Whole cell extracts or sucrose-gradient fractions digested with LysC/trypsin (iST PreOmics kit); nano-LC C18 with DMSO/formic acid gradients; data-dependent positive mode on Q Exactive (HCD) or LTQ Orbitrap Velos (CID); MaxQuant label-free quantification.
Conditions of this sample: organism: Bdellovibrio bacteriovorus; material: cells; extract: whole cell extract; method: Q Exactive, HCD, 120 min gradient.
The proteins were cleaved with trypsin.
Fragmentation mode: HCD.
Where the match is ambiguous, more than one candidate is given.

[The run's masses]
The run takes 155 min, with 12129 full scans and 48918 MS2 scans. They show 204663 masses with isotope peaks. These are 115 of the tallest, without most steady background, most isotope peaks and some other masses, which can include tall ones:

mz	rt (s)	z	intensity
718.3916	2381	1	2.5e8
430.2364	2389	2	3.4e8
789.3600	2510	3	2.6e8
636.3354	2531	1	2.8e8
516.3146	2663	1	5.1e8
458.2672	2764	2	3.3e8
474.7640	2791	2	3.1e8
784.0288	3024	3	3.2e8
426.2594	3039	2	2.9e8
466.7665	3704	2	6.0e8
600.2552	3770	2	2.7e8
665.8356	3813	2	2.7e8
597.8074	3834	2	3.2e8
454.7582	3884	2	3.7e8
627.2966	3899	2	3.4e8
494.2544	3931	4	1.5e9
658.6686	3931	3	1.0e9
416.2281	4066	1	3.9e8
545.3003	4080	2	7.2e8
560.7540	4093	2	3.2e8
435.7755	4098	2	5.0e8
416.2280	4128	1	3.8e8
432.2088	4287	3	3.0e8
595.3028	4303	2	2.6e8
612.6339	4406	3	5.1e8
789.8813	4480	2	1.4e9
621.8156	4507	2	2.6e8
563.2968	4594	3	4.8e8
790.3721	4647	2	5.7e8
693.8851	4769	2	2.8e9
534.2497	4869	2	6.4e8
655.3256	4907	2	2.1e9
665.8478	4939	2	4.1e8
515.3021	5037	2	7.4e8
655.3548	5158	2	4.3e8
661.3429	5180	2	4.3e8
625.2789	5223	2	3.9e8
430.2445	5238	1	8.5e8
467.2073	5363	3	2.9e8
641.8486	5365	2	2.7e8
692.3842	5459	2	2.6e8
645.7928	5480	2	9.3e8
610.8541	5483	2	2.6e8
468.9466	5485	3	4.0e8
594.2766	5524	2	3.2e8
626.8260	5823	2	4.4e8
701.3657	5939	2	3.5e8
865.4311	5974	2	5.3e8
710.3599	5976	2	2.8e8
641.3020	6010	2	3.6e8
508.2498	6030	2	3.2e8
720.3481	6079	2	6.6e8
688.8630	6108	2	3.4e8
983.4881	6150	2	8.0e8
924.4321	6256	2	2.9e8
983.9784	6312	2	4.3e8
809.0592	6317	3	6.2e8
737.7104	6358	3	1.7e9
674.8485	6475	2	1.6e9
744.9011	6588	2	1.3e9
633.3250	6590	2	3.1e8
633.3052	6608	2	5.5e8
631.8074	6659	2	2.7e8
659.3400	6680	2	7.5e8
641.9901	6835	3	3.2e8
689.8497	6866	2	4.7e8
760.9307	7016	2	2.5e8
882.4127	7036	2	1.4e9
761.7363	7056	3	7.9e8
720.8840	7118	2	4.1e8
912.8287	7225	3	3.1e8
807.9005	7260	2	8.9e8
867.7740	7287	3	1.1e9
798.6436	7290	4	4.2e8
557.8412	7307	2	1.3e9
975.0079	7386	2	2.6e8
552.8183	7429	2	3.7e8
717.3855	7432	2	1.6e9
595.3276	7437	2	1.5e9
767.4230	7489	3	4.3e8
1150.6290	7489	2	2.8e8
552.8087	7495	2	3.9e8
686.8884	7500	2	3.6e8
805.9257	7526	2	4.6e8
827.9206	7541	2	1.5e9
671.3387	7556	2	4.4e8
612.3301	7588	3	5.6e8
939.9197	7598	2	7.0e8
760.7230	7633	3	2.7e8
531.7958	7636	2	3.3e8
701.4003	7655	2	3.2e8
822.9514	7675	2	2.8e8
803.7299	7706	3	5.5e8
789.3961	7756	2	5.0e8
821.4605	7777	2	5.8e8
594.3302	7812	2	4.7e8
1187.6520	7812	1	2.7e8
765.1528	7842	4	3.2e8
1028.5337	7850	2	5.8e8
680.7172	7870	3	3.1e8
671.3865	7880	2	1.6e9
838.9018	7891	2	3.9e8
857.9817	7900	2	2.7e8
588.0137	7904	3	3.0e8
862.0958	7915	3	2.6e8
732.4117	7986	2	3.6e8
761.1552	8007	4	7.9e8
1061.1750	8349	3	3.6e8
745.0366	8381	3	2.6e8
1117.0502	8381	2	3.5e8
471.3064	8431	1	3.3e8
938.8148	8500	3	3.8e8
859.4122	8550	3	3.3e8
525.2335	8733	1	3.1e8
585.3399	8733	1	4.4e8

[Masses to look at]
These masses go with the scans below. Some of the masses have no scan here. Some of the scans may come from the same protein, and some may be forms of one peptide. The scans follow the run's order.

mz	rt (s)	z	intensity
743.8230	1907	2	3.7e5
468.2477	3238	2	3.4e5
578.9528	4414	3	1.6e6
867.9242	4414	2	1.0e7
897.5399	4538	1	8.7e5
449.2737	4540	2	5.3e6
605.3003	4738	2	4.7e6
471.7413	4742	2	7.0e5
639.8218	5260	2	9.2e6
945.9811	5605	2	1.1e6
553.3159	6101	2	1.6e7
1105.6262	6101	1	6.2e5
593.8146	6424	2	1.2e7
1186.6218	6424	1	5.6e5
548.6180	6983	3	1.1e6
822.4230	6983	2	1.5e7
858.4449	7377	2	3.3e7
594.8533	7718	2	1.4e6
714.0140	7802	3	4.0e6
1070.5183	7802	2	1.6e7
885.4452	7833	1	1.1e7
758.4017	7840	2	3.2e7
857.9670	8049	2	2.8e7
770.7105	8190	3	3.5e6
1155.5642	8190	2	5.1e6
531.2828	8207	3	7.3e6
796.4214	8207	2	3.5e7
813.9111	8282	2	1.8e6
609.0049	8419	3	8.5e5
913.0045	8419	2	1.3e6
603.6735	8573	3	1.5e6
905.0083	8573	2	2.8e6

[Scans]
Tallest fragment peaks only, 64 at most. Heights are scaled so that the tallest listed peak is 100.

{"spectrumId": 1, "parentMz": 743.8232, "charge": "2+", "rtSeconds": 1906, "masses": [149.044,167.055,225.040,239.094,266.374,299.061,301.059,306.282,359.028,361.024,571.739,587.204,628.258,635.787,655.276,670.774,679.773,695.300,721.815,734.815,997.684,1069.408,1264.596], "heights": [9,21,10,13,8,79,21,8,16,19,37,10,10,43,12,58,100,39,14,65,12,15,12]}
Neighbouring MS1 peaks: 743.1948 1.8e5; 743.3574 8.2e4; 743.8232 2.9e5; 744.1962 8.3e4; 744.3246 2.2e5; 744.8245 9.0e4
Peak labels: -
Plausible peptides: no reliable match

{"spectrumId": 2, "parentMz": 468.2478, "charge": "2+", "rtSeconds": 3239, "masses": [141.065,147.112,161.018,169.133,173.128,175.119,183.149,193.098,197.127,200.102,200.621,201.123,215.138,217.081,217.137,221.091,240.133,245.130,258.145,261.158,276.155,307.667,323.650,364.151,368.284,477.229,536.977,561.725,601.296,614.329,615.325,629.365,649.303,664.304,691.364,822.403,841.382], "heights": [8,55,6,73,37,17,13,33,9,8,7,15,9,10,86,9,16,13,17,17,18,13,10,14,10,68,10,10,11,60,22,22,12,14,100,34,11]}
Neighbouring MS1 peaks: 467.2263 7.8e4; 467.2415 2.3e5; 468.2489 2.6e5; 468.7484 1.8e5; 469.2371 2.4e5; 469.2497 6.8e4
Peak labels: [(147.112, "y1 +K"), (276.155, "y2 +E"), (477.229, "y4 +SN"), (691.364, "y6 +TL"), (822.403, "y7 +M"), (245.130, "b2 +IM"), (258.145, "y2-H2O"), (217.137, "a2"), (173.128, "LS-CO internal"), (197.127, "TL-H2O internal"), (201.123, "LS internal"), (215.138, "TL internal")]
Plausible peptides:
#1 IMTLSNEK (confidence 98%)

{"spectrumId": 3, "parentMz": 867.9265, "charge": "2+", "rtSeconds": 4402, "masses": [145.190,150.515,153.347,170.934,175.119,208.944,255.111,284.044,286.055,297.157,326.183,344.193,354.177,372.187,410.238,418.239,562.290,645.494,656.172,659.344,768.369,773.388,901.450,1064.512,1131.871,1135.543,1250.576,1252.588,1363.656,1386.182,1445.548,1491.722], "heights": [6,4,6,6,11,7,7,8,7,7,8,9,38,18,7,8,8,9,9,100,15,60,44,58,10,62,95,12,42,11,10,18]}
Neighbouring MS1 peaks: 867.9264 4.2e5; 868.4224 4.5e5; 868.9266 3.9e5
Peak labels: [(175.119, "y1 +R"), (418.239, "y4 +ATA"), (562.290, "y6 +GS"), (659.344, "y7 +P"), (773.388, "y8 +N"), (901.450, "y9 +Q"), (1064.512, "y10 +Y"), (1135.543, "y11 +A"), (1250.576, "y12 +D"), (1363.656, "y13 +I"), (1491.722, "y15 +GA"), (372.187, "b5"), (354.177, "b5-H2O"), (344.193, "a5")]
Plausible peptides:
#1 GSVGAIDAYQNPGSATAR (confidence 99%)

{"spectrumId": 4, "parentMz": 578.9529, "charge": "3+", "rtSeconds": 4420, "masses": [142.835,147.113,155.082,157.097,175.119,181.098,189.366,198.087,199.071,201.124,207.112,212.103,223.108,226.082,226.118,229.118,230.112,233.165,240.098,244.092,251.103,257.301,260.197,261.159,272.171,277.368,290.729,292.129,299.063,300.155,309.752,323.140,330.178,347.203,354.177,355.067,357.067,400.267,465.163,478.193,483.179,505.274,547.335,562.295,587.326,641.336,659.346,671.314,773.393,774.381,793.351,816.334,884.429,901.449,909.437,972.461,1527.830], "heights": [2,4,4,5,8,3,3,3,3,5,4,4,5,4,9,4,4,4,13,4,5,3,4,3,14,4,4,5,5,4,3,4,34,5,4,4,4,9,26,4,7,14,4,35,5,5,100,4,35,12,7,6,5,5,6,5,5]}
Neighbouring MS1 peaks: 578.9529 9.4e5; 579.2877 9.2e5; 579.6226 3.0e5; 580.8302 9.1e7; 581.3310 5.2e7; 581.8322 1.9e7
The same neutral mass as scan 3, at another charge and at about the same time. Recurring here: that scan's y1, y6, y7, y8 and y9.
Peak labels: [(175.119, "y1 +R"), (347.203, "y3 +TA"), (505.274, "y5 +SA"), (562.295, "y6 +G"), (659.346, "y7 +P"), (330.178, "y7 2+"), (773.393, "y8 +N"), (901.449, "y9 +Q"), (641.336, "y7-H2O"), (884.429, "y9-NH3"), (226.118, "b3-H2O"), (354.177, "b5-H2O"), (155.082, "PG internal"), (157.097, "VG internal"), (201.124, "ID-CO internal"), (212.103, "NP internal"), (229.118, "ID internal"), (292.129, "YQ internal"), (300.155, "AID internal"), (478.193, "DAYQ internal")]
Plausible peptides:
#1 GSVGAIDAYQNPGSATAR (confidence 90%)

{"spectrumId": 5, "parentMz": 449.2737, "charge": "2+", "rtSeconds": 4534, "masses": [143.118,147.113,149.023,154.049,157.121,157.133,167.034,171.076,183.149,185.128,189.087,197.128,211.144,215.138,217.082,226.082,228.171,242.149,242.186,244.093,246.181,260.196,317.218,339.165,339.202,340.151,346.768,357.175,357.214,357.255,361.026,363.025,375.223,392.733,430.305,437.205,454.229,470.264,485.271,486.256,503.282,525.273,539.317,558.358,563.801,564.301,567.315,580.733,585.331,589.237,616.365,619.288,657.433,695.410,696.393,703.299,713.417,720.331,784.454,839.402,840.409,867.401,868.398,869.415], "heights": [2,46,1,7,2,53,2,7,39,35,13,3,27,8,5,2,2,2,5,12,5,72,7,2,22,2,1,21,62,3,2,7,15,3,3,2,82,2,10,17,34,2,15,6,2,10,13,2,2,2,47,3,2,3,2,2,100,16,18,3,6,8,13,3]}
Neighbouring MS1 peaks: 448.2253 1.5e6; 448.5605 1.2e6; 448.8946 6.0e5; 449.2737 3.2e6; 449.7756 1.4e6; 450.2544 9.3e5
Peak labels: [(147.113, "y1 +K"), (260.196, "y2 +L"), (375.223, "y3 +D"), (503.282, "y4 +Q"), (616.365, "y5 +L"), (713.417, "y6 +P"), (357.214, "y6 2+"), (784.454, "y7 +A"), (392.733, "y7 2+"), (185.128, "b2 +IA"), (242.186, "y2-H2O"), (485.271, "y4-H2O"), (486.256, "y4-NH3"), (695.410, "y6-H2O"), (696.393, "y6-NH3"), (157.133, "a2"), (183.149, "PL-CO internal"), (211.144, "PL internal"), (242.149, "LQ internal"), (244.093, "QD internal"), (339.202, "PLQ internal"), (357.175, "LQD internal"), (454.229, "PLQD internal"), (470.264, "LQDL internal"), (567.315, "PLQDL internal")]
Plausible peptides:
#1 IAPLQDLK (confidence 99%)

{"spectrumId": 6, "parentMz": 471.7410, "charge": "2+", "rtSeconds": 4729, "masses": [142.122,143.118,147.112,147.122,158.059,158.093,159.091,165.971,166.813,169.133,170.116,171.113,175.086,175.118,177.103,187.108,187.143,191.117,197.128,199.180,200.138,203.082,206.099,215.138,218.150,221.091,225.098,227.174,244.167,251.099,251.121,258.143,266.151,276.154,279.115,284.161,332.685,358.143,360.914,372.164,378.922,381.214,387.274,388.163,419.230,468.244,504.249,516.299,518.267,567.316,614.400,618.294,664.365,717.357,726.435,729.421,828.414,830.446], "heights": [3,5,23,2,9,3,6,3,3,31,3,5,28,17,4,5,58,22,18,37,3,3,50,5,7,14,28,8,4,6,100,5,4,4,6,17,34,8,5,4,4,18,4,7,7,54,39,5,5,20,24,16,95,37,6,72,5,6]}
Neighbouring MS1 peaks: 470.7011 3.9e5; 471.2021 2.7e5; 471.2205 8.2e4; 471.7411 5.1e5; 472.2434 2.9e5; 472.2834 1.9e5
Peak labels: [(147.112, "y1 +K"), (218.150, "y2 +A"), (381.214, "y3 +Y"), (468.244, "y4 +S"), (567.316, "y5 +V"), (284.161, "y5 2+"), (664.365, "y6 +P"), (332.685, "y6 2+"), (279.115, "b2 +MF"), (200.138, "y2-H2O"), (251.121, "a2")]
Plausible peptides:
#1 MFPVSYAK (confidence 99%)
Probably mixed in: LLVNPMEK/2 at m/z 472.27, with b2 227.174, y2 276.154, y4 504.249, y5 618.294, y6 717.357, y7 830.446

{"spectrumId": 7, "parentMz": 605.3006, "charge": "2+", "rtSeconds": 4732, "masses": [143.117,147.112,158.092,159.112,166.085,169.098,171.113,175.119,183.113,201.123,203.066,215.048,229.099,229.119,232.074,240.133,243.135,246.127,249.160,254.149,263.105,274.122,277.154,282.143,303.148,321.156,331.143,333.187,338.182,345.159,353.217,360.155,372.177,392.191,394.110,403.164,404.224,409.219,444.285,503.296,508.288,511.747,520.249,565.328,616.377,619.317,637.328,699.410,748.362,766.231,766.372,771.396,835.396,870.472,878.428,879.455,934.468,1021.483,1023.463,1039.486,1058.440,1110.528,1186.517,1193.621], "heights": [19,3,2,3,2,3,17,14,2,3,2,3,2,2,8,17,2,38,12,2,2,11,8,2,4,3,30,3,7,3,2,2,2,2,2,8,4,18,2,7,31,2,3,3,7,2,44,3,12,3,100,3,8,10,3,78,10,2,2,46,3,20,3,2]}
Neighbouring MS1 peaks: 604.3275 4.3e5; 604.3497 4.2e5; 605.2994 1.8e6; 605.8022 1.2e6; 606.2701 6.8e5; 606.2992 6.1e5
Peak labels: [(175.119, "y1 +R"), (338.182, "y2 +Y"), (409.219, "y3 +A"), (508.288, "y4 +V"), (637.328, "y5 +E"), (766.372, "y6 +E"), (879.455, "y7 +L"), (1039.486, "y8 +C(+57.02)"), (520.249, "y8 2+"), (1110.528, "y9 +A"), (171.113, "b2 +VA"), (331.143, "b3 +C(+57.02)"), (158.092, "y1-NH3"), (321.156, "y2-NH3"), (392.191, "y3-NH3"), (619.317, "y5-H2O"), (748.362, "y6-H2O"), (1021.483, "y8-H2O"), (143.117, "a2"), (303.148, "a3"), (201.123, "EV-CO internal"), (229.119, "EV internal"), (232.074, "AC(+57.02) internal"), (243.135, "LE internal"), (246.127, "C(+57.02)L-CO internal"), (274.122, "C(+57.02)L internal"), (345.159, "AC(+57.02)L internal"), (372.177, "LEE internal"), (403.164, "C(+57.02)LE internal")]
Plausible peptides:
#1 VAC(+57.02)LEEVAYR (confidence 99%)

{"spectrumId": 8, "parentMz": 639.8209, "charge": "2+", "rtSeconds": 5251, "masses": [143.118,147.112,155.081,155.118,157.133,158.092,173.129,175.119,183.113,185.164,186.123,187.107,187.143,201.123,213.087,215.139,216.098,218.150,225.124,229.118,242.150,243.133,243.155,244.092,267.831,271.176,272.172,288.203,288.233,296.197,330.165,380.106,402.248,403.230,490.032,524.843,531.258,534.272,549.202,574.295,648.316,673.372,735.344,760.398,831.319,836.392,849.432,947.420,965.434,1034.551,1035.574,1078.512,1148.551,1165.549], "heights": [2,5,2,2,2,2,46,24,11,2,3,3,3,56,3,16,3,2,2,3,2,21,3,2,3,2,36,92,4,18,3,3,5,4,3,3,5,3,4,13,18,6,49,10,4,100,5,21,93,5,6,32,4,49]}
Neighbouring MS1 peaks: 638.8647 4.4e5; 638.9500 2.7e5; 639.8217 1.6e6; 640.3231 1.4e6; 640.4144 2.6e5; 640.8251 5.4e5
Peak labels: [(175.119, "y1 +R"), (288.203, "y2 +I"), (403.230, "y3 +D"), (534.272, "y4 +M"), (648.316, "y5 +N"), (735.344, "y6 +S"), (836.392, "y7 +T"), (965.434, "y8 +E"), (1078.512, "y9 +I"), (1165.549, "y10 +S"), (201.123, "b2 +IS"), (158.092, "y1-NH3"), (271.176, "y2-NH3"), (947.420, "y8-H2O"), (183.113, "b2-H2O"), (296.197, "b3-H2O"), (173.129, "a2"), (215.139, "IE-CO internal"), (225.124, "IE-H2O internal"), (229.118, "DI internal"), (243.133, "IE internal"), (330.165, "SIE internal")]
Plausible peptides:
#1 ISIETSNMDIR (confidence 99%)

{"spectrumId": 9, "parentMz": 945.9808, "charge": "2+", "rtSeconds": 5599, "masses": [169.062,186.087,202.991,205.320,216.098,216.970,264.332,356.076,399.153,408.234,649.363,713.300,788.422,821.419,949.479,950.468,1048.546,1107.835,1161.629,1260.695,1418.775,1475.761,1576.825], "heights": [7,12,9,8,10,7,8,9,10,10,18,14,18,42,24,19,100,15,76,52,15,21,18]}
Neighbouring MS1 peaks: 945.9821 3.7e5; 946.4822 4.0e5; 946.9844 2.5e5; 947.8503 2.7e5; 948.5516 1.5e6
Peak labels: [(649.363, "y5"), (821.419, "y7 +GD"), (949.479, "y8 +Q"), (1048.546, "y9 +V"), (1161.629, "y10 +I"), (1260.695, "y11 +V"), (1418.775, "y13 +GT"), (1475.761, "y14 +G"), (1576.825, "y15 +T"), (186.087, "b2 +AN"), (169.062, "b2-NH3"), (399.153, "b4-NH3"), (713.300, "b8-NH3"), (216.098, "TGG internal")]
Plausible peptides:
#1 ANETGGTVIVQGDRPLTY (confidence 99%)

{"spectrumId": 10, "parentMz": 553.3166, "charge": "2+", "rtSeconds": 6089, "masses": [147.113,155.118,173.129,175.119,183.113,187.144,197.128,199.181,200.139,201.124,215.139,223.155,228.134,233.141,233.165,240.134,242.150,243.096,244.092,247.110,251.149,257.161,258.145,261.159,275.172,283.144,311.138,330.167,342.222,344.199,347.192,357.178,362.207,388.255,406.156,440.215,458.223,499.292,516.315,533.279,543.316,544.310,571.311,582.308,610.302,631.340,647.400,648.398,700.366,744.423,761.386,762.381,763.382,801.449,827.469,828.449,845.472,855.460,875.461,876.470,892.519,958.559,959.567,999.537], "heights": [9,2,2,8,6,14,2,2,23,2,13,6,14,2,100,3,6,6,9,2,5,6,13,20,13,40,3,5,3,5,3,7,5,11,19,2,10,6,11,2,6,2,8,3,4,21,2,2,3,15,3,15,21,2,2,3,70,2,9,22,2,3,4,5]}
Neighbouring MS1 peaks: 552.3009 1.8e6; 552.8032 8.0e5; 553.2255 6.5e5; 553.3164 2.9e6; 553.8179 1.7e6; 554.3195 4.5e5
Peak labels: [(147.113, "y1 +K"), (275.172, "y2 +Q"), (388.255, "y3 +L"), (516.315, "y4 +Q"), (631.340, "y5 +D"), (744.423, "y6 +L"), (845.472, "y7 +T"), (958.559, "y8 +I"), (261.159, "b2 +FI"), (362.207, "b3 +T"), (257.161, "y2-H2O"), (258.145, "y2-NH3"), (499.292, "y4-NH3"), (827.469, "y7-H2O"), (828.449, "y7-NH3"), (344.199, "b3-H2O"), (700.366, "b6-H2O"), (233.165, "a2"), (544.310, "precursor-H2O 2+"), (187.144, "IT-CO internal"), (197.128, "IT-H2O internal"), (215.139, "IT internal"), (242.150, "QL internal"), (244.092, "DQ internal"), (330.167, "TLD internal"), (357.178, "LDQ internal"), (458.223, "TLDQ internal")]
Plausible peptides:
#1 FITLDQLQK (confidence 99%)

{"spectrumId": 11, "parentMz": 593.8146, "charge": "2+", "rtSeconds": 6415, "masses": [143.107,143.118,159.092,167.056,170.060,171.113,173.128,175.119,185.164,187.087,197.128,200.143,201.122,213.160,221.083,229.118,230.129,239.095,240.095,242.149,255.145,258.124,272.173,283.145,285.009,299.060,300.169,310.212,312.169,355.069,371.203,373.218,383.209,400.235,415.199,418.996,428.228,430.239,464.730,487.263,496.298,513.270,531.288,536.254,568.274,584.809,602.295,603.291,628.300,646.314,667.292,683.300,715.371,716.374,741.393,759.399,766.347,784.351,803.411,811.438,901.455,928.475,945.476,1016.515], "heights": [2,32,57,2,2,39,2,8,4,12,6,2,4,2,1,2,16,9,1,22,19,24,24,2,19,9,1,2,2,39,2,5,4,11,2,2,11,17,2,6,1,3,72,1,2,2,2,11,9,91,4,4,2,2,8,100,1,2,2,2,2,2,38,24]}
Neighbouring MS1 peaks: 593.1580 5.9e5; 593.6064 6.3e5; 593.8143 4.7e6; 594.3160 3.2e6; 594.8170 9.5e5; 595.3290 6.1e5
Peak labels: [(175.119, "y1 +R"), (272.173, "y2 +P"), (373.218, "y3 +T"), (430.239, "y4 +G"), (531.288, "y5 +T"), (646.314, "y6 +D"), (759.399, "y7 +L"), (945.476, "y8 +W"), (1016.515, "y9 +A"), (171.113, "b2 +GL"), (242.149, "b3 +A"), (428.228, "b4 +W"), (255.145, "y2-NH3"), (628.300, "y6-H2O"), (741.393, "y7-H2O"), (464.730, "y8-NH3 2+"), (143.118, "a2"), (400.235, "a4"), (584.809, "precursor-H2O 2+"), (201.122, "LD-CO internal"), (229.118, "LD internal"), (230.129, "AW-CO internal"), (258.124, "AW internal"), (300.169, "WL internal"), (415.199, "WLD internal"), (159.092, "immonium W")]
Plausible peptides:
#1 GLAWLDTGTPR (confidence 99%)

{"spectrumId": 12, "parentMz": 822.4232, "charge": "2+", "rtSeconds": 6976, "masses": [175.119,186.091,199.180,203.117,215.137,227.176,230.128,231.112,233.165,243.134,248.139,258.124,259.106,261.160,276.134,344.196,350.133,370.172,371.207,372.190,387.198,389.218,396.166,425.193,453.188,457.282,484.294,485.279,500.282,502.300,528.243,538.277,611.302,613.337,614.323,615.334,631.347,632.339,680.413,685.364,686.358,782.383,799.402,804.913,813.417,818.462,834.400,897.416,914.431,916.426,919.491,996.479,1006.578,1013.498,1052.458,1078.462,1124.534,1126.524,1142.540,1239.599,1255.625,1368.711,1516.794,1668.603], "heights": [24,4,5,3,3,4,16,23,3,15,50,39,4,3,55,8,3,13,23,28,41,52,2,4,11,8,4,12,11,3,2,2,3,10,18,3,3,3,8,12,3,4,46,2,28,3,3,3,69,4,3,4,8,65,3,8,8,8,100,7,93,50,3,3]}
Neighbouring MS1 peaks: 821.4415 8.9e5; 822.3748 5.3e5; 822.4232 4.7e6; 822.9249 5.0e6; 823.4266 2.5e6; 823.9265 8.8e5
Peak labels: [(175.119, "y1 +R"), (387.198, "y3 +PD"), (500.282, "y4 +L"), (614.323, "y5 +N"), (685.364, "y6 +A"), (799.402, "y7 +N"), (914.431, "y8 +D"), (1013.498, "y9 +V"), (1142.540, "y10 +E"), (1255.625, "y11 +I"), (1368.711, "y12 +I"), (276.134, "b2 +QF"), (389.218, "b3 +I"), (502.300, "b4 +I"), (631.347, "b5 +E"), (370.172, "y3-NH3"), (782.383, "y7-NH3"), (996.479, "y9-NH3"), (1124.534, "y10-H2O"), (258.124, "b2-H2O"), (259.106, "b2-NH3"), (371.207, "b3-H2O"), (372.190, "b3-NH3"), (484.294, "b4-H2O"), (485.279, "b4-NH3"), (613.337, "b5-H2O"), (248.139, "a2"), (813.417, "precursor-H2O 2+"), (199.180, "II-CO internal"), (215.137, "IE-CO internal"), (227.176, "II internal"), (233.165, "FI-CO internal"), (243.134, "IE internal"), (261.160, "FI internal")]
Plausible peptides:
#1 QFIIEVDNANLPDR (confidence 99%)

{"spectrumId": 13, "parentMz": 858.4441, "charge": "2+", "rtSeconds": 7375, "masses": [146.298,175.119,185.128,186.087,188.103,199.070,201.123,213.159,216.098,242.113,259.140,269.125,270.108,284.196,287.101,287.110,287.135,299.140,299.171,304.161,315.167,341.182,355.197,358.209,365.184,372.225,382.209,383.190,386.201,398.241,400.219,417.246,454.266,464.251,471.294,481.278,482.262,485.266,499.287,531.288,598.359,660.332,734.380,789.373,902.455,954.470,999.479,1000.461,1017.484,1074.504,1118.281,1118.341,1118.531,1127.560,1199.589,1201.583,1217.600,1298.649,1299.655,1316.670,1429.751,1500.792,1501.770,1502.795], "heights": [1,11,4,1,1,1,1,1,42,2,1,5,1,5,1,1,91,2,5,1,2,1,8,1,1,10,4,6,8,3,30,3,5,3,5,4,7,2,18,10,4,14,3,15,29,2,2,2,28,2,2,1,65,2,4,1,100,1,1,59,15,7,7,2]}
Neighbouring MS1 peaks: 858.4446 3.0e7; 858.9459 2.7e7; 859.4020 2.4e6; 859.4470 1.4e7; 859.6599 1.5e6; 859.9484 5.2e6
Peak labels: [(175.119, "y1 +R"), (304.161, "y2 +E"), (417.246, "y3 +L"), (531.288, "y4 +N"), (660.332, "y5 +E"), (789.373, "y6 +E"), (902.455, "y7 +I"), (1017.484, "y8 +D"), (1118.531, "y9 +T"), (1217.600, "y10 +V"), (1316.670, "y11 +V"), (1429.751, "y12 +L"), (1500.792, "y13 +A"), (216.098, "b2 +TN"), (287.135, "b3 +A"), (400.219, "b4 +L"), (499.287, "b5 +V"), (598.359, "b6 +V"), (999.479, "y8-H2O"), (1000.461, "y8-NH3"), (1199.589, "y10-H2O"), (1298.649, "y11-H2O"), (199.070, "b2-NH3"), (269.125, "b3-H2O"), (270.108, "b3-NH3"), (382.209, "b4-H2O"), (383.190, "b4-NH3"), (481.278, "b5-H2O"), (482.262, "b5-NH3"), (188.103, "a2"), (259.140, "a3"), (372.225, "a4"), (471.294, "a5"), (185.128, "AL internal"), (186.087, "NA internal"), (201.123, "VT internal"), (213.159, "LV internal"), (284.196, "ALV internal"), (299.171, "NAL internal"), (398.241, "NALV internal"), (1299.655, "y11-H2O iso1")]
Plausible peptides:
#1 TNALVVTDIEENLER (confidence 99%)

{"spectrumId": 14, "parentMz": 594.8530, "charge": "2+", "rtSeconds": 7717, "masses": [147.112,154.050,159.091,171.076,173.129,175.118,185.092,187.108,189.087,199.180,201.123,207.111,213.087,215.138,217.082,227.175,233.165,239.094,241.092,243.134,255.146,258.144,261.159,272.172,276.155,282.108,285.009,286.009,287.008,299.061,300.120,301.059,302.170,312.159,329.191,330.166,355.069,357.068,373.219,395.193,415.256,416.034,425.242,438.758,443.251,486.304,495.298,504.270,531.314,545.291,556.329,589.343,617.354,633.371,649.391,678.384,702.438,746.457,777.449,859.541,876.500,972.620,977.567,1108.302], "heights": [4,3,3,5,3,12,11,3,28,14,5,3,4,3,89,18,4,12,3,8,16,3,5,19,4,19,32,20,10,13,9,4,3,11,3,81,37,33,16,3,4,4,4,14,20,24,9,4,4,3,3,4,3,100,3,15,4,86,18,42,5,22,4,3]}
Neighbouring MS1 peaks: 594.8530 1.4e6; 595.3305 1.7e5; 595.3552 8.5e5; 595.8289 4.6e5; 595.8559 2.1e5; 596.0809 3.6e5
Peak labels: [(175.118, "y1 +R"), (272.172, "y2 +P"), (373.219, "y3 +T"), (486.304, "y4 +L"), (633.371, "y5 +F"), (746.457, "y6 +I"), (859.541, "y7 +L"), (972.620, "y8 +L"), (217.082, "b2 +SE"), (330.166, "b3 +L"), (443.251, "b4 +L"), (556.329, "b5 +I"), (255.146, "y2-NH3"), (312.159, "b3-H2O"), (425.242, "b4-H2O"), (189.087, "a2"), (302.170, "a3"), (415.256, "a4"), (199.180, "LL-CO internal"), (215.138, "LT internal"), (227.175, "LL internal"), (233.165, "IF-CO internal"), (243.134, "EL internal"), (261.159, "IF internal")]
Plausible peptides:
#1 SELLIFLTPR (confidence 99%)

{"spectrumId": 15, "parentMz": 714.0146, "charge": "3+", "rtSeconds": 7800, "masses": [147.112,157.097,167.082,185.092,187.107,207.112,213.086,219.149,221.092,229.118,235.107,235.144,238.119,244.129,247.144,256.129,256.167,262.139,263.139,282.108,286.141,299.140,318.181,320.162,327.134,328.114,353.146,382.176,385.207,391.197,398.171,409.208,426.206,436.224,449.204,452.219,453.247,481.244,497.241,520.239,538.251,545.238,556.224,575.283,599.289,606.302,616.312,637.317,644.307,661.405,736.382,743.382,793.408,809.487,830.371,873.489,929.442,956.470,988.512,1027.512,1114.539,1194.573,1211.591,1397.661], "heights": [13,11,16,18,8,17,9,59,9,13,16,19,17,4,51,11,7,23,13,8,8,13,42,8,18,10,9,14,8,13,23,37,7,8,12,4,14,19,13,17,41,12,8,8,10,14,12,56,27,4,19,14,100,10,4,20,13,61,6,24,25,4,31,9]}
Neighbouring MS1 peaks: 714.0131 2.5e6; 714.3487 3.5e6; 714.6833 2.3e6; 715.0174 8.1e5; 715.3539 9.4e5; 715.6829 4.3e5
Peak labels: [(147.112, "y1 +K"), (262.139, "y2 +D"), (409.208, "y3 +F"), (538.251, "y4 +E"), (637.317, "y5 +V"), (736.382, "y6 +V"), (793.408, "y7 +G"), (956.470, "y8 +Y"), (1027.512, "y9 +A"), (1114.539, "y10 +S"), (1211.591, "y11 +P"), (606.302, "y11 2+"), (1397.661, "y13 +AD"), (247.144, "b2 +VF"), (318.181, "b3 +A"), (481.244, "b4 +Y"), (644.307, "b5 +Y"), (743.382, "b6 +V"), (929.442, "b8 +AD"), (244.129, "y2-H2O"), (391.197, "y3-H2O"), (520.239, "y4-H2O"), (1194.573, "y11-NH3"), (219.149, "a2"), (453.247, "a4"), (616.312, "a5"), (157.097, "GV internal"), (167.082, "PS-H2O internal"), (185.092, "PS internal"), (207.112, "AY-CO internal"), (213.086, "DP internal"), (221.092, "YG internal"), (229.118, "VE internal"), (235.107, "AY internal"), (235.144, "YV-CO internal"), (238.119, "PSA-H2O internal"), (256.129, "PSA internal"), (256.167, "GVV internal"), (263.139, "YV internal"), (286.141, "VAD internal"), (299.140, "YY-CO internal"), (320.162, "YGV internal"), (327.134, "YY internal"), (382.176, "FAY internal"), (385.207, "GVVE internal"), (398.171, "AYY internal"), (449.204, "YVAD internal"), (497.241, "AYYV internal"), (545.238, "FAYY internal"), (575.283, "PSAYGV internal")]
Plausible peptides:
#1 VFAYYVADPSAYGVVEFDK (confidence 99%)

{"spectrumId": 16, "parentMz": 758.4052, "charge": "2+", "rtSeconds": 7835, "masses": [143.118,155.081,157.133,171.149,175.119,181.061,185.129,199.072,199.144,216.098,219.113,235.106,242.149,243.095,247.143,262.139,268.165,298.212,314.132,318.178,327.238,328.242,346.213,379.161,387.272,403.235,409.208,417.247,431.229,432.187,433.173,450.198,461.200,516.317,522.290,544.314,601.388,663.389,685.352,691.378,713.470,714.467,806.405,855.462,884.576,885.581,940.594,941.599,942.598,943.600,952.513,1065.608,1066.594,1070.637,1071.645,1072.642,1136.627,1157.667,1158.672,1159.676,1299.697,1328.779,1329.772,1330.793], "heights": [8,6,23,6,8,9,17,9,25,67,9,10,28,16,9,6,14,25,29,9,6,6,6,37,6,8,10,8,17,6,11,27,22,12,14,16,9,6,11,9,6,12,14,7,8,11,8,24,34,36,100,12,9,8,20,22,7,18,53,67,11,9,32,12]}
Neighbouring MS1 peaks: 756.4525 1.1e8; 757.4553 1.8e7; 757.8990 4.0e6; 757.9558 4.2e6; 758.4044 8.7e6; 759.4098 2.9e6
Peak labels: [(262.139, "y2 +DK"), (409.208, "y3 +F"), (522.290, "y4 +L"), (685.352, "y5 +Y"), (855.462, "y7 +GL"), (952.513, "y8 +P"), (1136.627, "y10 +AI"), (1299.697, "y11 +Y"), (216.098, "b2 +SQ"), (379.161, "b3 +Y"), (450.198, "b4 +A"), (199.072, "b2-NH3"), (432.187, "b4-H2O"), (433.173, "b4-NH3"), (268.165, "IPG internal"), (431.229, "PGLY internal"), (544.314, "PGLYL internal"), (691.378, "PGLYLF internal")]
Plausible peptides:
#1 SQYAIPGLYLFDK with an M+1 precursor (confidence 90%)

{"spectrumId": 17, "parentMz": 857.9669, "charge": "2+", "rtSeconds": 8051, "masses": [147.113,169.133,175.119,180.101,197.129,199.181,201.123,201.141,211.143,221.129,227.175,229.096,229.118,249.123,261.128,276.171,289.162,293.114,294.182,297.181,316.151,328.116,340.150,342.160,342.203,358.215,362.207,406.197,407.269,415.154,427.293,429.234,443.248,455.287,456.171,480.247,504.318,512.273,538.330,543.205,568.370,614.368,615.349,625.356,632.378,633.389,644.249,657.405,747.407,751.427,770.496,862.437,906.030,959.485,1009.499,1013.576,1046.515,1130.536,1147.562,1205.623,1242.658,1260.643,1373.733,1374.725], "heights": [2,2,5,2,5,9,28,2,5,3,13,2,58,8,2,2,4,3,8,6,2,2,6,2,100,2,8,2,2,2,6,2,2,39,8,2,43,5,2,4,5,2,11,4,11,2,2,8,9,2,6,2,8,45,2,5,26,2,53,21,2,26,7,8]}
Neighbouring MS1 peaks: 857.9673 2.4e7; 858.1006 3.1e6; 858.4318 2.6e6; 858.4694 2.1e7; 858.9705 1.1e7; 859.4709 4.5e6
Peak labels: [(147.113, "y1 +K"), (294.182, "y2 +F"), (407.269, "y3 +L"), (504.318, "y4 +P"), (632.378, "y5 +Q"), (747.407, "y6 +D"), (862.437, "y7 +D"), (959.485, "y8 +P"), (480.247, "y8 2+"), (1046.515, "y9 +S"), (1147.562, "y10 +T"), (1260.643, "y11 +I"), (1373.733, "y12 +I"), (229.118, "b2 +DI"), (342.203, "b3 +L"), (455.287, "b4 +I"), (568.370, "b5 +I"), (276.171, "y2-H2O"), (615.349, "y5-NH3"), (1130.536, "y10-NH3"), (201.123, "a2"), (427.293, "a4"), (199.181, "IL-CO internal"), (211.143, "PL internal"), (227.175, "IL internal"), (328.116, "PDD internal"), (358.215, "PLF internal"), (456.171, "PDDQ internal"), (1374.725, "y12 iso1")]
Plausible peptides:
#1 DILIITSPDDQPLFK (confidence 50%)
#2 DILLITSPDDQPLFK (confidence 50%)
I/L variants: identical fragment masses.

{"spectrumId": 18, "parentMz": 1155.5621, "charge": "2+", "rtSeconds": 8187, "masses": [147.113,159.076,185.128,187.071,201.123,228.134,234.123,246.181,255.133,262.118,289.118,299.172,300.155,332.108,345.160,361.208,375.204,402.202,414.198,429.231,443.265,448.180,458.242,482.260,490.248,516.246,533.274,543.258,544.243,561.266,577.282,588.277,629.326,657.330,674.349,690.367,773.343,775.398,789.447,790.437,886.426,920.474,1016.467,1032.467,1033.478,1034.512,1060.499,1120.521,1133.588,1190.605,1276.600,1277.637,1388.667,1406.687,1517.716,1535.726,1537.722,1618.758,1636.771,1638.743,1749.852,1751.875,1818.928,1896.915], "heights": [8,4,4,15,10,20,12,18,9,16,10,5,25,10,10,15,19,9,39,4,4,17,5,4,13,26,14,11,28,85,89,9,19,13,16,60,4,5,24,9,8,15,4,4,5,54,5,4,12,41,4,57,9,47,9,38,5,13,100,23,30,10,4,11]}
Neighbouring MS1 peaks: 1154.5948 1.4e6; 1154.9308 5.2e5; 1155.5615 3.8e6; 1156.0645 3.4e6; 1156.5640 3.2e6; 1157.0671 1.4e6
Peak labels: [(147.113, "y1 +K"), (246.181, "y2 +V"), (361.208, "y3 +D"), (490.248, "y4 +E"), (577.282, "y5 +S"), (690.367, "y6 +I"), (920.474, "y8 +MV"), (1034.512, "y9 +N"), (1133.588, "y10 +V"), (1190.605, "y11 +G"), (1277.637, "y12 +S"), (1406.687, "y13 +E"), (1535.726, "y14 +E"), (1636.771, "y15 +T"), (1749.852, "y16 +I"), (1896.915, "y17 +F"), (187.071, "b2 +DA"), (300.155, "b3 +L"), (414.198, "b4 +N"), (561.266, "b5 +F"), (674.349, "b6 +I"), (775.398, "b7 +T"), (1033.478, "b9 +EE"), (1120.521, "b10 +S"), (1276.600, "b12 +GV"), (1388.667, "y13-H2O"), (1517.716, "y14-H2O"), (1618.758, "y15-H2O"), (543.258, "b5-H2O"), (544.243, "b5-NH3"), (657.330, "b6-NH3"), (886.426, "b8-H2O"), (1016.467, "b9-NH3"), (159.076, "a2"), (533.274, "a5"), (185.128, "AL internal"), (201.123, "IS internal"), (228.134, "LN internal"), (234.123, "NF-CO internal"), (262.118, "NF internal"), (299.172, "ALN internal"), (332.108, "SED internal"), (345.160, "VNM internal"), (375.204, "LNF internal"), (429.231, "VISE internal"), (458.242, "NMVI internal")]
Plausible peptides:
#1 DALNFITEESGVNMVISEDVK (confidence 85%)
#2 DALNFITEESGVNMVLSEDVK (confidence 10%)
I/L variants: identical fragment masses.

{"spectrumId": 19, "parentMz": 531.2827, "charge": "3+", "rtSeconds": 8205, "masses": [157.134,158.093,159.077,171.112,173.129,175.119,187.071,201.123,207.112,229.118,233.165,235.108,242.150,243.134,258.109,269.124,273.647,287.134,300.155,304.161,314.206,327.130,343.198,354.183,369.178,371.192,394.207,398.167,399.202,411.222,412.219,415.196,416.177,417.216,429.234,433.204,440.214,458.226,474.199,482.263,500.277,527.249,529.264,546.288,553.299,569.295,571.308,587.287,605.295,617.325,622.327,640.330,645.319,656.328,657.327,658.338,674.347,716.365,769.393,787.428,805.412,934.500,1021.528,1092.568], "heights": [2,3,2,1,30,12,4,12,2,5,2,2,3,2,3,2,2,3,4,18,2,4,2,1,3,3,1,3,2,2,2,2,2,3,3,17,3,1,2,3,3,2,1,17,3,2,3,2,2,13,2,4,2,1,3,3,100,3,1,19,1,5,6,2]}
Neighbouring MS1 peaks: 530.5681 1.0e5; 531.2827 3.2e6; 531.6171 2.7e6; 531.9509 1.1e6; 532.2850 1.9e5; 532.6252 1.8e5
Peak labels: [(175.119, "y1 +R"), (304.161, "y2 +E"), (433.204, "y3 +E"), (546.288, "y4 +I"), (273.647, "y4 2+"), (617.325, "y5 +A"), (674.347, "y6 +G"), (787.428, "y7 +I"), (934.500, "y8 +F"), (1021.528, "y9 +S"), (1092.568, "y10 +A"), (201.123, "b2 +SL"), (314.206, "b3 +L"), (429.234, "b4 +D"), (571.308, "b6 +AA"), (658.338, "b7 +S"), (805.412, "b8 +F"), (158.093, "y1-NH3"), (287.134, "y2-NH3"), (415.196, "y3-H2O"), (416.177, "y3-NH3"), (529.264, "y4-NH3"), (657.327, "y6-NH3"), (411.222, "b4-H2O"), (482.263, "b5-H2O"), (553.299, "b6-H2O"), (640.330, "b7-H2O"), (173.129, "a2"), (159.077, "AS internal"), (171.112, "IG internal"), (187.071, "DA internal"), (207.112, "SF-CO internal"), (229.118, "LD internal"), (235.108, "SF internal"), (242.150, "IGA internal"), (243.134, "IE internal"), (258.109, "DAA internal"), (300.155, "LDA internal"), (371.192, "LDAA internal")]
Plausible peptides:
#1 SLLDAASFIGAIEER (confidence 99%)

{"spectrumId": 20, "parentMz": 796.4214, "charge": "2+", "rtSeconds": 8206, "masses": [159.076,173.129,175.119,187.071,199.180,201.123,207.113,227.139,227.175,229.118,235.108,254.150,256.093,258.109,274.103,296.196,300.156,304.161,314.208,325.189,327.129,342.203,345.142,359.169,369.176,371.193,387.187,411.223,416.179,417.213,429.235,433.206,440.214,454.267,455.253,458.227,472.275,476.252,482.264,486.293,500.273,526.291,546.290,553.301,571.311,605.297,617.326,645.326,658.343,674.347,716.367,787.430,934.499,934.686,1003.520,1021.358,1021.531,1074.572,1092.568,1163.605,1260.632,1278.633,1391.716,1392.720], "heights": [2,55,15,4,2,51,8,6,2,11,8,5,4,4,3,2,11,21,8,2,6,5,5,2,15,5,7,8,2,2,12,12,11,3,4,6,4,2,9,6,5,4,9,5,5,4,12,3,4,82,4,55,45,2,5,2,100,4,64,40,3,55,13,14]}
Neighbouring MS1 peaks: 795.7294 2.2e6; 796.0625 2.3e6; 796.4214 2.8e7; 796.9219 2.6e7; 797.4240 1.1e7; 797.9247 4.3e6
Same neutral mass as scan 19, at another charge and at about the same time. Shared peaks include scan 19's y3, y4, y5, y6, y7, y8, y9 and y10.
Peak labels: [(175.119, "y1 +R"), (304.161, "y2 +E"), (433.206, "y3 +E"), (546.290, "y4 +I"), (617.326, "y5 +A"), (674.347, "y6 +G"), (787.430, "y7 +I"), (934.499, "y8 +F"), (1021.531, "y9 +S"), (1092.568, "y10 +A"), (1163.605, "y11 +A"), (1278.633, "y12 +D"), (1391.716, "y13 +L"), (201.123, "b2 +SL"), (314.208, "b3 +L"), (429.235, "b4 +D"), (500.273, "b5 +A"), (571.311, "b6 +A"), (658.343, "b7 +S"), (416.179, "y3-NH3"), (1003.520, "y9-H2O"), (1260.632, "y12-H2O"), (296.196, "b3-H2O"), (411.223, "b4-H2O"), (482.264, "b5-H2O"), (553.301, "b6-H2O"), (173.129, "a2"), (472.275, "a5"), (159.076, "AS internal"), (187.071, "DA internal"), (199.180, "LL-CO internal"), (207.113, "SF-CO internal"), (227.175, "LL internal"), (229.118, "LD internal"), (235.108, "SF internal"), (258.109, "DAA internal"), (300.156, "LDA internal"), (342.203, "LLD internal"), (345.142, "DAAS internal"), (371.193, "LDAA internal"), (1392.720, "y13 iso1")]
Plausible peptides:
#1 SLLDAASFIGAIEER (confidence 99%)

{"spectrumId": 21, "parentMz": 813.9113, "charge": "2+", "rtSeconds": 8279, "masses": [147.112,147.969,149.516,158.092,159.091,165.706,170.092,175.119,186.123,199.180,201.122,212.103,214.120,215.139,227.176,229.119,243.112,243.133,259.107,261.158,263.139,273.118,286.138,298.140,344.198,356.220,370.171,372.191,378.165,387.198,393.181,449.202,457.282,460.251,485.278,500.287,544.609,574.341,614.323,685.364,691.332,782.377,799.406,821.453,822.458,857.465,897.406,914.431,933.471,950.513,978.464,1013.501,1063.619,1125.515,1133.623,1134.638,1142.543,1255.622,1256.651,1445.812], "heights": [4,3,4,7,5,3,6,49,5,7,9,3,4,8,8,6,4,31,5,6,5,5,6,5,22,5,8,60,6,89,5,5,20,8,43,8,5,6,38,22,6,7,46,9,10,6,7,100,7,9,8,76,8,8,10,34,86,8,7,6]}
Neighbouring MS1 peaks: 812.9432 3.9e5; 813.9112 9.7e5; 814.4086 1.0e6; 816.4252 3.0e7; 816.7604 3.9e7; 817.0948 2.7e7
Compared with scan 12, the neutral mass is about 17.02 Da lighter. Recurring here: that scan's y1, y3, y4, y6, y7, y8, y10 and y11. Moved by the same mass: that scan's b2 to 259.107, b3 to 372.191, b4 to 485.278, b5 to 614.323.
Peak labels: [(175.119, "y1 +R"), (387.198, "y3 +PD"), (500.287, "y4 +L"), (685.364, "y6 +AN"), (799.406, "y7 +N"), (914.431, "y8 +D"), (1142.543, "y10 +EV"), (1255.622, "y11 +I"), (259.107, "b2 +(-17.03)-QF"), (372.191, "b3 +I"), (485.278, "b4 +I"), (614.323, "b5 +E"), (1013.501, "b9"), (158.092, "y1-NH3"), (273.118, "y2-NH3"), (370.171, "y3-NH3"), (782.377, "y7-NH3"), (897.406, "y8-NH3"), (449.202, "y8-NH3 2+"), (1125.515, "y10-NH3"), (344.198, "a3"), (457.282, "a4"), (199.180, "II-CO internal"), (201.122, "EV-CO internal"), (215.139, "IE-CO internal"), (227.176, "II internal"), (229.119, "EV internal"), (243.133, "IE internal"), (261.158, "FI internal"), (356.220, "IIE internal")]
Plausible peptides:
#1 (-17.03)-QFIIEVDNANLPDR (confidence 99%)

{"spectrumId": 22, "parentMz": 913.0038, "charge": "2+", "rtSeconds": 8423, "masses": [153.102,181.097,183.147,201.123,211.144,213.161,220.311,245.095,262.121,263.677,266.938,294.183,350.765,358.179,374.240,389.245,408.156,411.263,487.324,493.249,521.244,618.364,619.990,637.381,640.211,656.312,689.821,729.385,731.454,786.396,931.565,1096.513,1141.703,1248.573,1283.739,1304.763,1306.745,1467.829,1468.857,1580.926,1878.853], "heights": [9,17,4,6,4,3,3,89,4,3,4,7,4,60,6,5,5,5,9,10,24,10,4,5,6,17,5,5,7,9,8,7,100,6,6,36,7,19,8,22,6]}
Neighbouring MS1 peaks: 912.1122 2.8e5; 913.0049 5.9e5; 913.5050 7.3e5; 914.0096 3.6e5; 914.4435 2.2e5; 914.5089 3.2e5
Peak labels: [(374.240, "y4"), (487.324, "y5 +L"), (618.364, "y6 +M"), (731.454, "y7 +L"), (931.565, "y9 +SI"), (1141.703, "y11 +PL"), (1304.763, "y12 +Y"), (1467.829, "y13 +Y"), (1580.926, "y14 +I"), (245.095, "b2 +PM(+15.99)"), (358.179, "b3 +I"), (521.244, "b4 +Y"), (181.097, "b2-CH4SO"), (294.183, "b3-CH4SO"), (493.249, "a4"), (201.123, "LS internal"), (211.144, "PL internal"), (411.263, "PLSI internal")]
Plausible peptides:
#1 PM(+15.99)IYYPLSILMLGGIK (confidence 99%)

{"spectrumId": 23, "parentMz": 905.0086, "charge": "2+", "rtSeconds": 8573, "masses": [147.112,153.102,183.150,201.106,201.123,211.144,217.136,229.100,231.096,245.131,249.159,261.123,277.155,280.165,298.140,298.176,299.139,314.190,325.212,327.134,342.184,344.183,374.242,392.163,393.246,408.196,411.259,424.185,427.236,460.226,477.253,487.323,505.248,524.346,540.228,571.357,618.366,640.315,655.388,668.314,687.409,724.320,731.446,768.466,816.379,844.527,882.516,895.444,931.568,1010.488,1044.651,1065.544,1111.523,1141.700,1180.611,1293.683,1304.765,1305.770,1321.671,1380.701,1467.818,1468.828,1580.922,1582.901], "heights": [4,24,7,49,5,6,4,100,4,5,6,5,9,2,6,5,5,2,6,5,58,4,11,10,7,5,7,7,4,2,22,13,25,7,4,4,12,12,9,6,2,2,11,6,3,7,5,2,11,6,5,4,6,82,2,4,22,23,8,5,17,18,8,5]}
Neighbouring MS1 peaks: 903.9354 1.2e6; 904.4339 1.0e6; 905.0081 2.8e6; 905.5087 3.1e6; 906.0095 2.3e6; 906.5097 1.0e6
Relative to scan 22, the neutral mass is about 15.99 Da lighter. The peaks in common include that scan's y5, y6, y7, y9, y11, y12, y13 and y14. Moved by the same mass: that scan's b2 to 229.100, b3 to 342.184, b4 to 505.248.
Peak labels: [(147.112, "y1 +K"), (374.242, "y4 +GGI"), (487.323, "y5 +L"), (618.366, "y6 +M"), (731.446, "y7 +L"), (844.527, "y8 +I"), (931.568, "y9 +S"), (1044.651, "y10 +L"), (1141.700, "y11 +P"), (571.357, "y11 2+"), (1304.765, "y12 +Y"), (1467.818, "y13 +Y"), (1580.922, "y14 +I"), (229.100, "b2 +PM"), (342.184, "b3 +I"), (505.248, "b4 +Y"), (668.314, "b5 +Y"), (201.106, "a2"), (314.190, "a3"), (477.253, "a4"), (640.315, "a5"), (183.150, "PL-CO internal"), (201.123, "LS internal"), (211.144, "PL internal"), (217.136, "MI-CO internal"), (245.131, "MI internal"), (249.159, "IY-CO internal"), (261.123, "YP internal"), (277.155, "IY internal"), (280.165, "PLS-H2O internal"), (298.176, "PLS internal"), (299.139, "YY-CO internal"), (327.134, "YY internal"), (408.196, "MIY internal"), (411.259, "PLSI internal"), (424.185, "YYP internal"), (524.346, "PLSIL internal"), (655.388, "PLSILM internal"), (1305.770, "y12 iso1"), (1468.828, "y13 iso1")]
Plausible peptides:
#1 PMIYYPLSILMLGGIK (confidence 99%)

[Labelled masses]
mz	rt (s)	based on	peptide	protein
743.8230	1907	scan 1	unlabelled	-
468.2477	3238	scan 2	IMTLSNEK	pilQ
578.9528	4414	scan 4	GSVGAIDAYQNPGSATAR	pilQ
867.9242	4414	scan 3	GSVGAIDAYQNPGSATAR	pilQ
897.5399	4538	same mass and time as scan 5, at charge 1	IAPLQDLK	pilQ
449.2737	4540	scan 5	IAPLQDLK	pilQ
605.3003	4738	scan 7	VAC(+57.02)LEEVAYR	rfbA
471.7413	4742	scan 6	MFPVSYAK	pilQ
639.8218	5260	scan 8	ISIETSNMDIR	pilQ
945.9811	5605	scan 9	ANETGGTVIVQGDRPLTY	pilQ
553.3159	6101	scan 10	FITLDQLQK	rfbA
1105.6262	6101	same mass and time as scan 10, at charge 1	FITLDQLQK	rfbA
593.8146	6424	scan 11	GLAWLDTGTPR	rfbA
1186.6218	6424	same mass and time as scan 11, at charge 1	GLAWLDTGTPR	rfbA
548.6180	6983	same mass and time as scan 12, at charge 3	QFIIEVDNANLPDR	pilQ
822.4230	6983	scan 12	QFIIEVDNANLPDR	pilQ
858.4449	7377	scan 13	TNALVVTDIEENLER	pilQ
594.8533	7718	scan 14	SELLIFLTPR	pilQ
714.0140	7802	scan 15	VFAYYVADPSAYGVVEFDK	rfbA
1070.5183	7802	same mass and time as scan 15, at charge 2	VFAYYVADPSAYGVVEFDK	rfbA
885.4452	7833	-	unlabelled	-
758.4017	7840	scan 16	SQYAIPGLYLFDK with an M+1 precursor	rfbA
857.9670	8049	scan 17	DILIITSPDDQPLFK (I or L uncertain)	rfbA
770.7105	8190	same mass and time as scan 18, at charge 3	DALNFITEESGVNMVISEDVK	pilQ
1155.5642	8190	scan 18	DALNFITEESGVNMVISEDVK	pilQ
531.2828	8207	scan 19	SLLDAASFIGAIEER	rfbA
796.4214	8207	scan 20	SLLDAASFIGAIEER	rfbA
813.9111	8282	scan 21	(-17.03)-QFIIEVDNANLPDR	pilQ
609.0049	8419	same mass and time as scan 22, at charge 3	PM(+15.99)IYYPLSILMLGGIK	rfbA
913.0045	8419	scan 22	PM(+15.99)IYYPLSILMLGGIK	rfbA
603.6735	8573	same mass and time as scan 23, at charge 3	PMIYYPLSILMLGGIK	rfbA
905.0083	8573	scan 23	PMIYYPLSILMLGGIK	rfbA

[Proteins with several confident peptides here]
- Scans 2, 3, 4, 5, 6, 8, 9, 12, 13, 14, 18 and 21: 10 peptides of Fimbrial assembly protein (pilQ, Q6MPI6). These scans cover residues 177-194, 204-217, 229-246, 315-346, 382-389, 412-419, 443-457, 565-572 and 700-709 of its 726 residues.
- Scans 7, 10, 11, 15, 16, 17, 19, 20, 22 and 23: 8 peptides of Glucose-1-phosphate thymidylyltransferase (rfbA, Q6MLY3). These scans cover residues 32-62, 136-154, 171-183, 223-248, 253-262 and 265-273 of its 295 residues.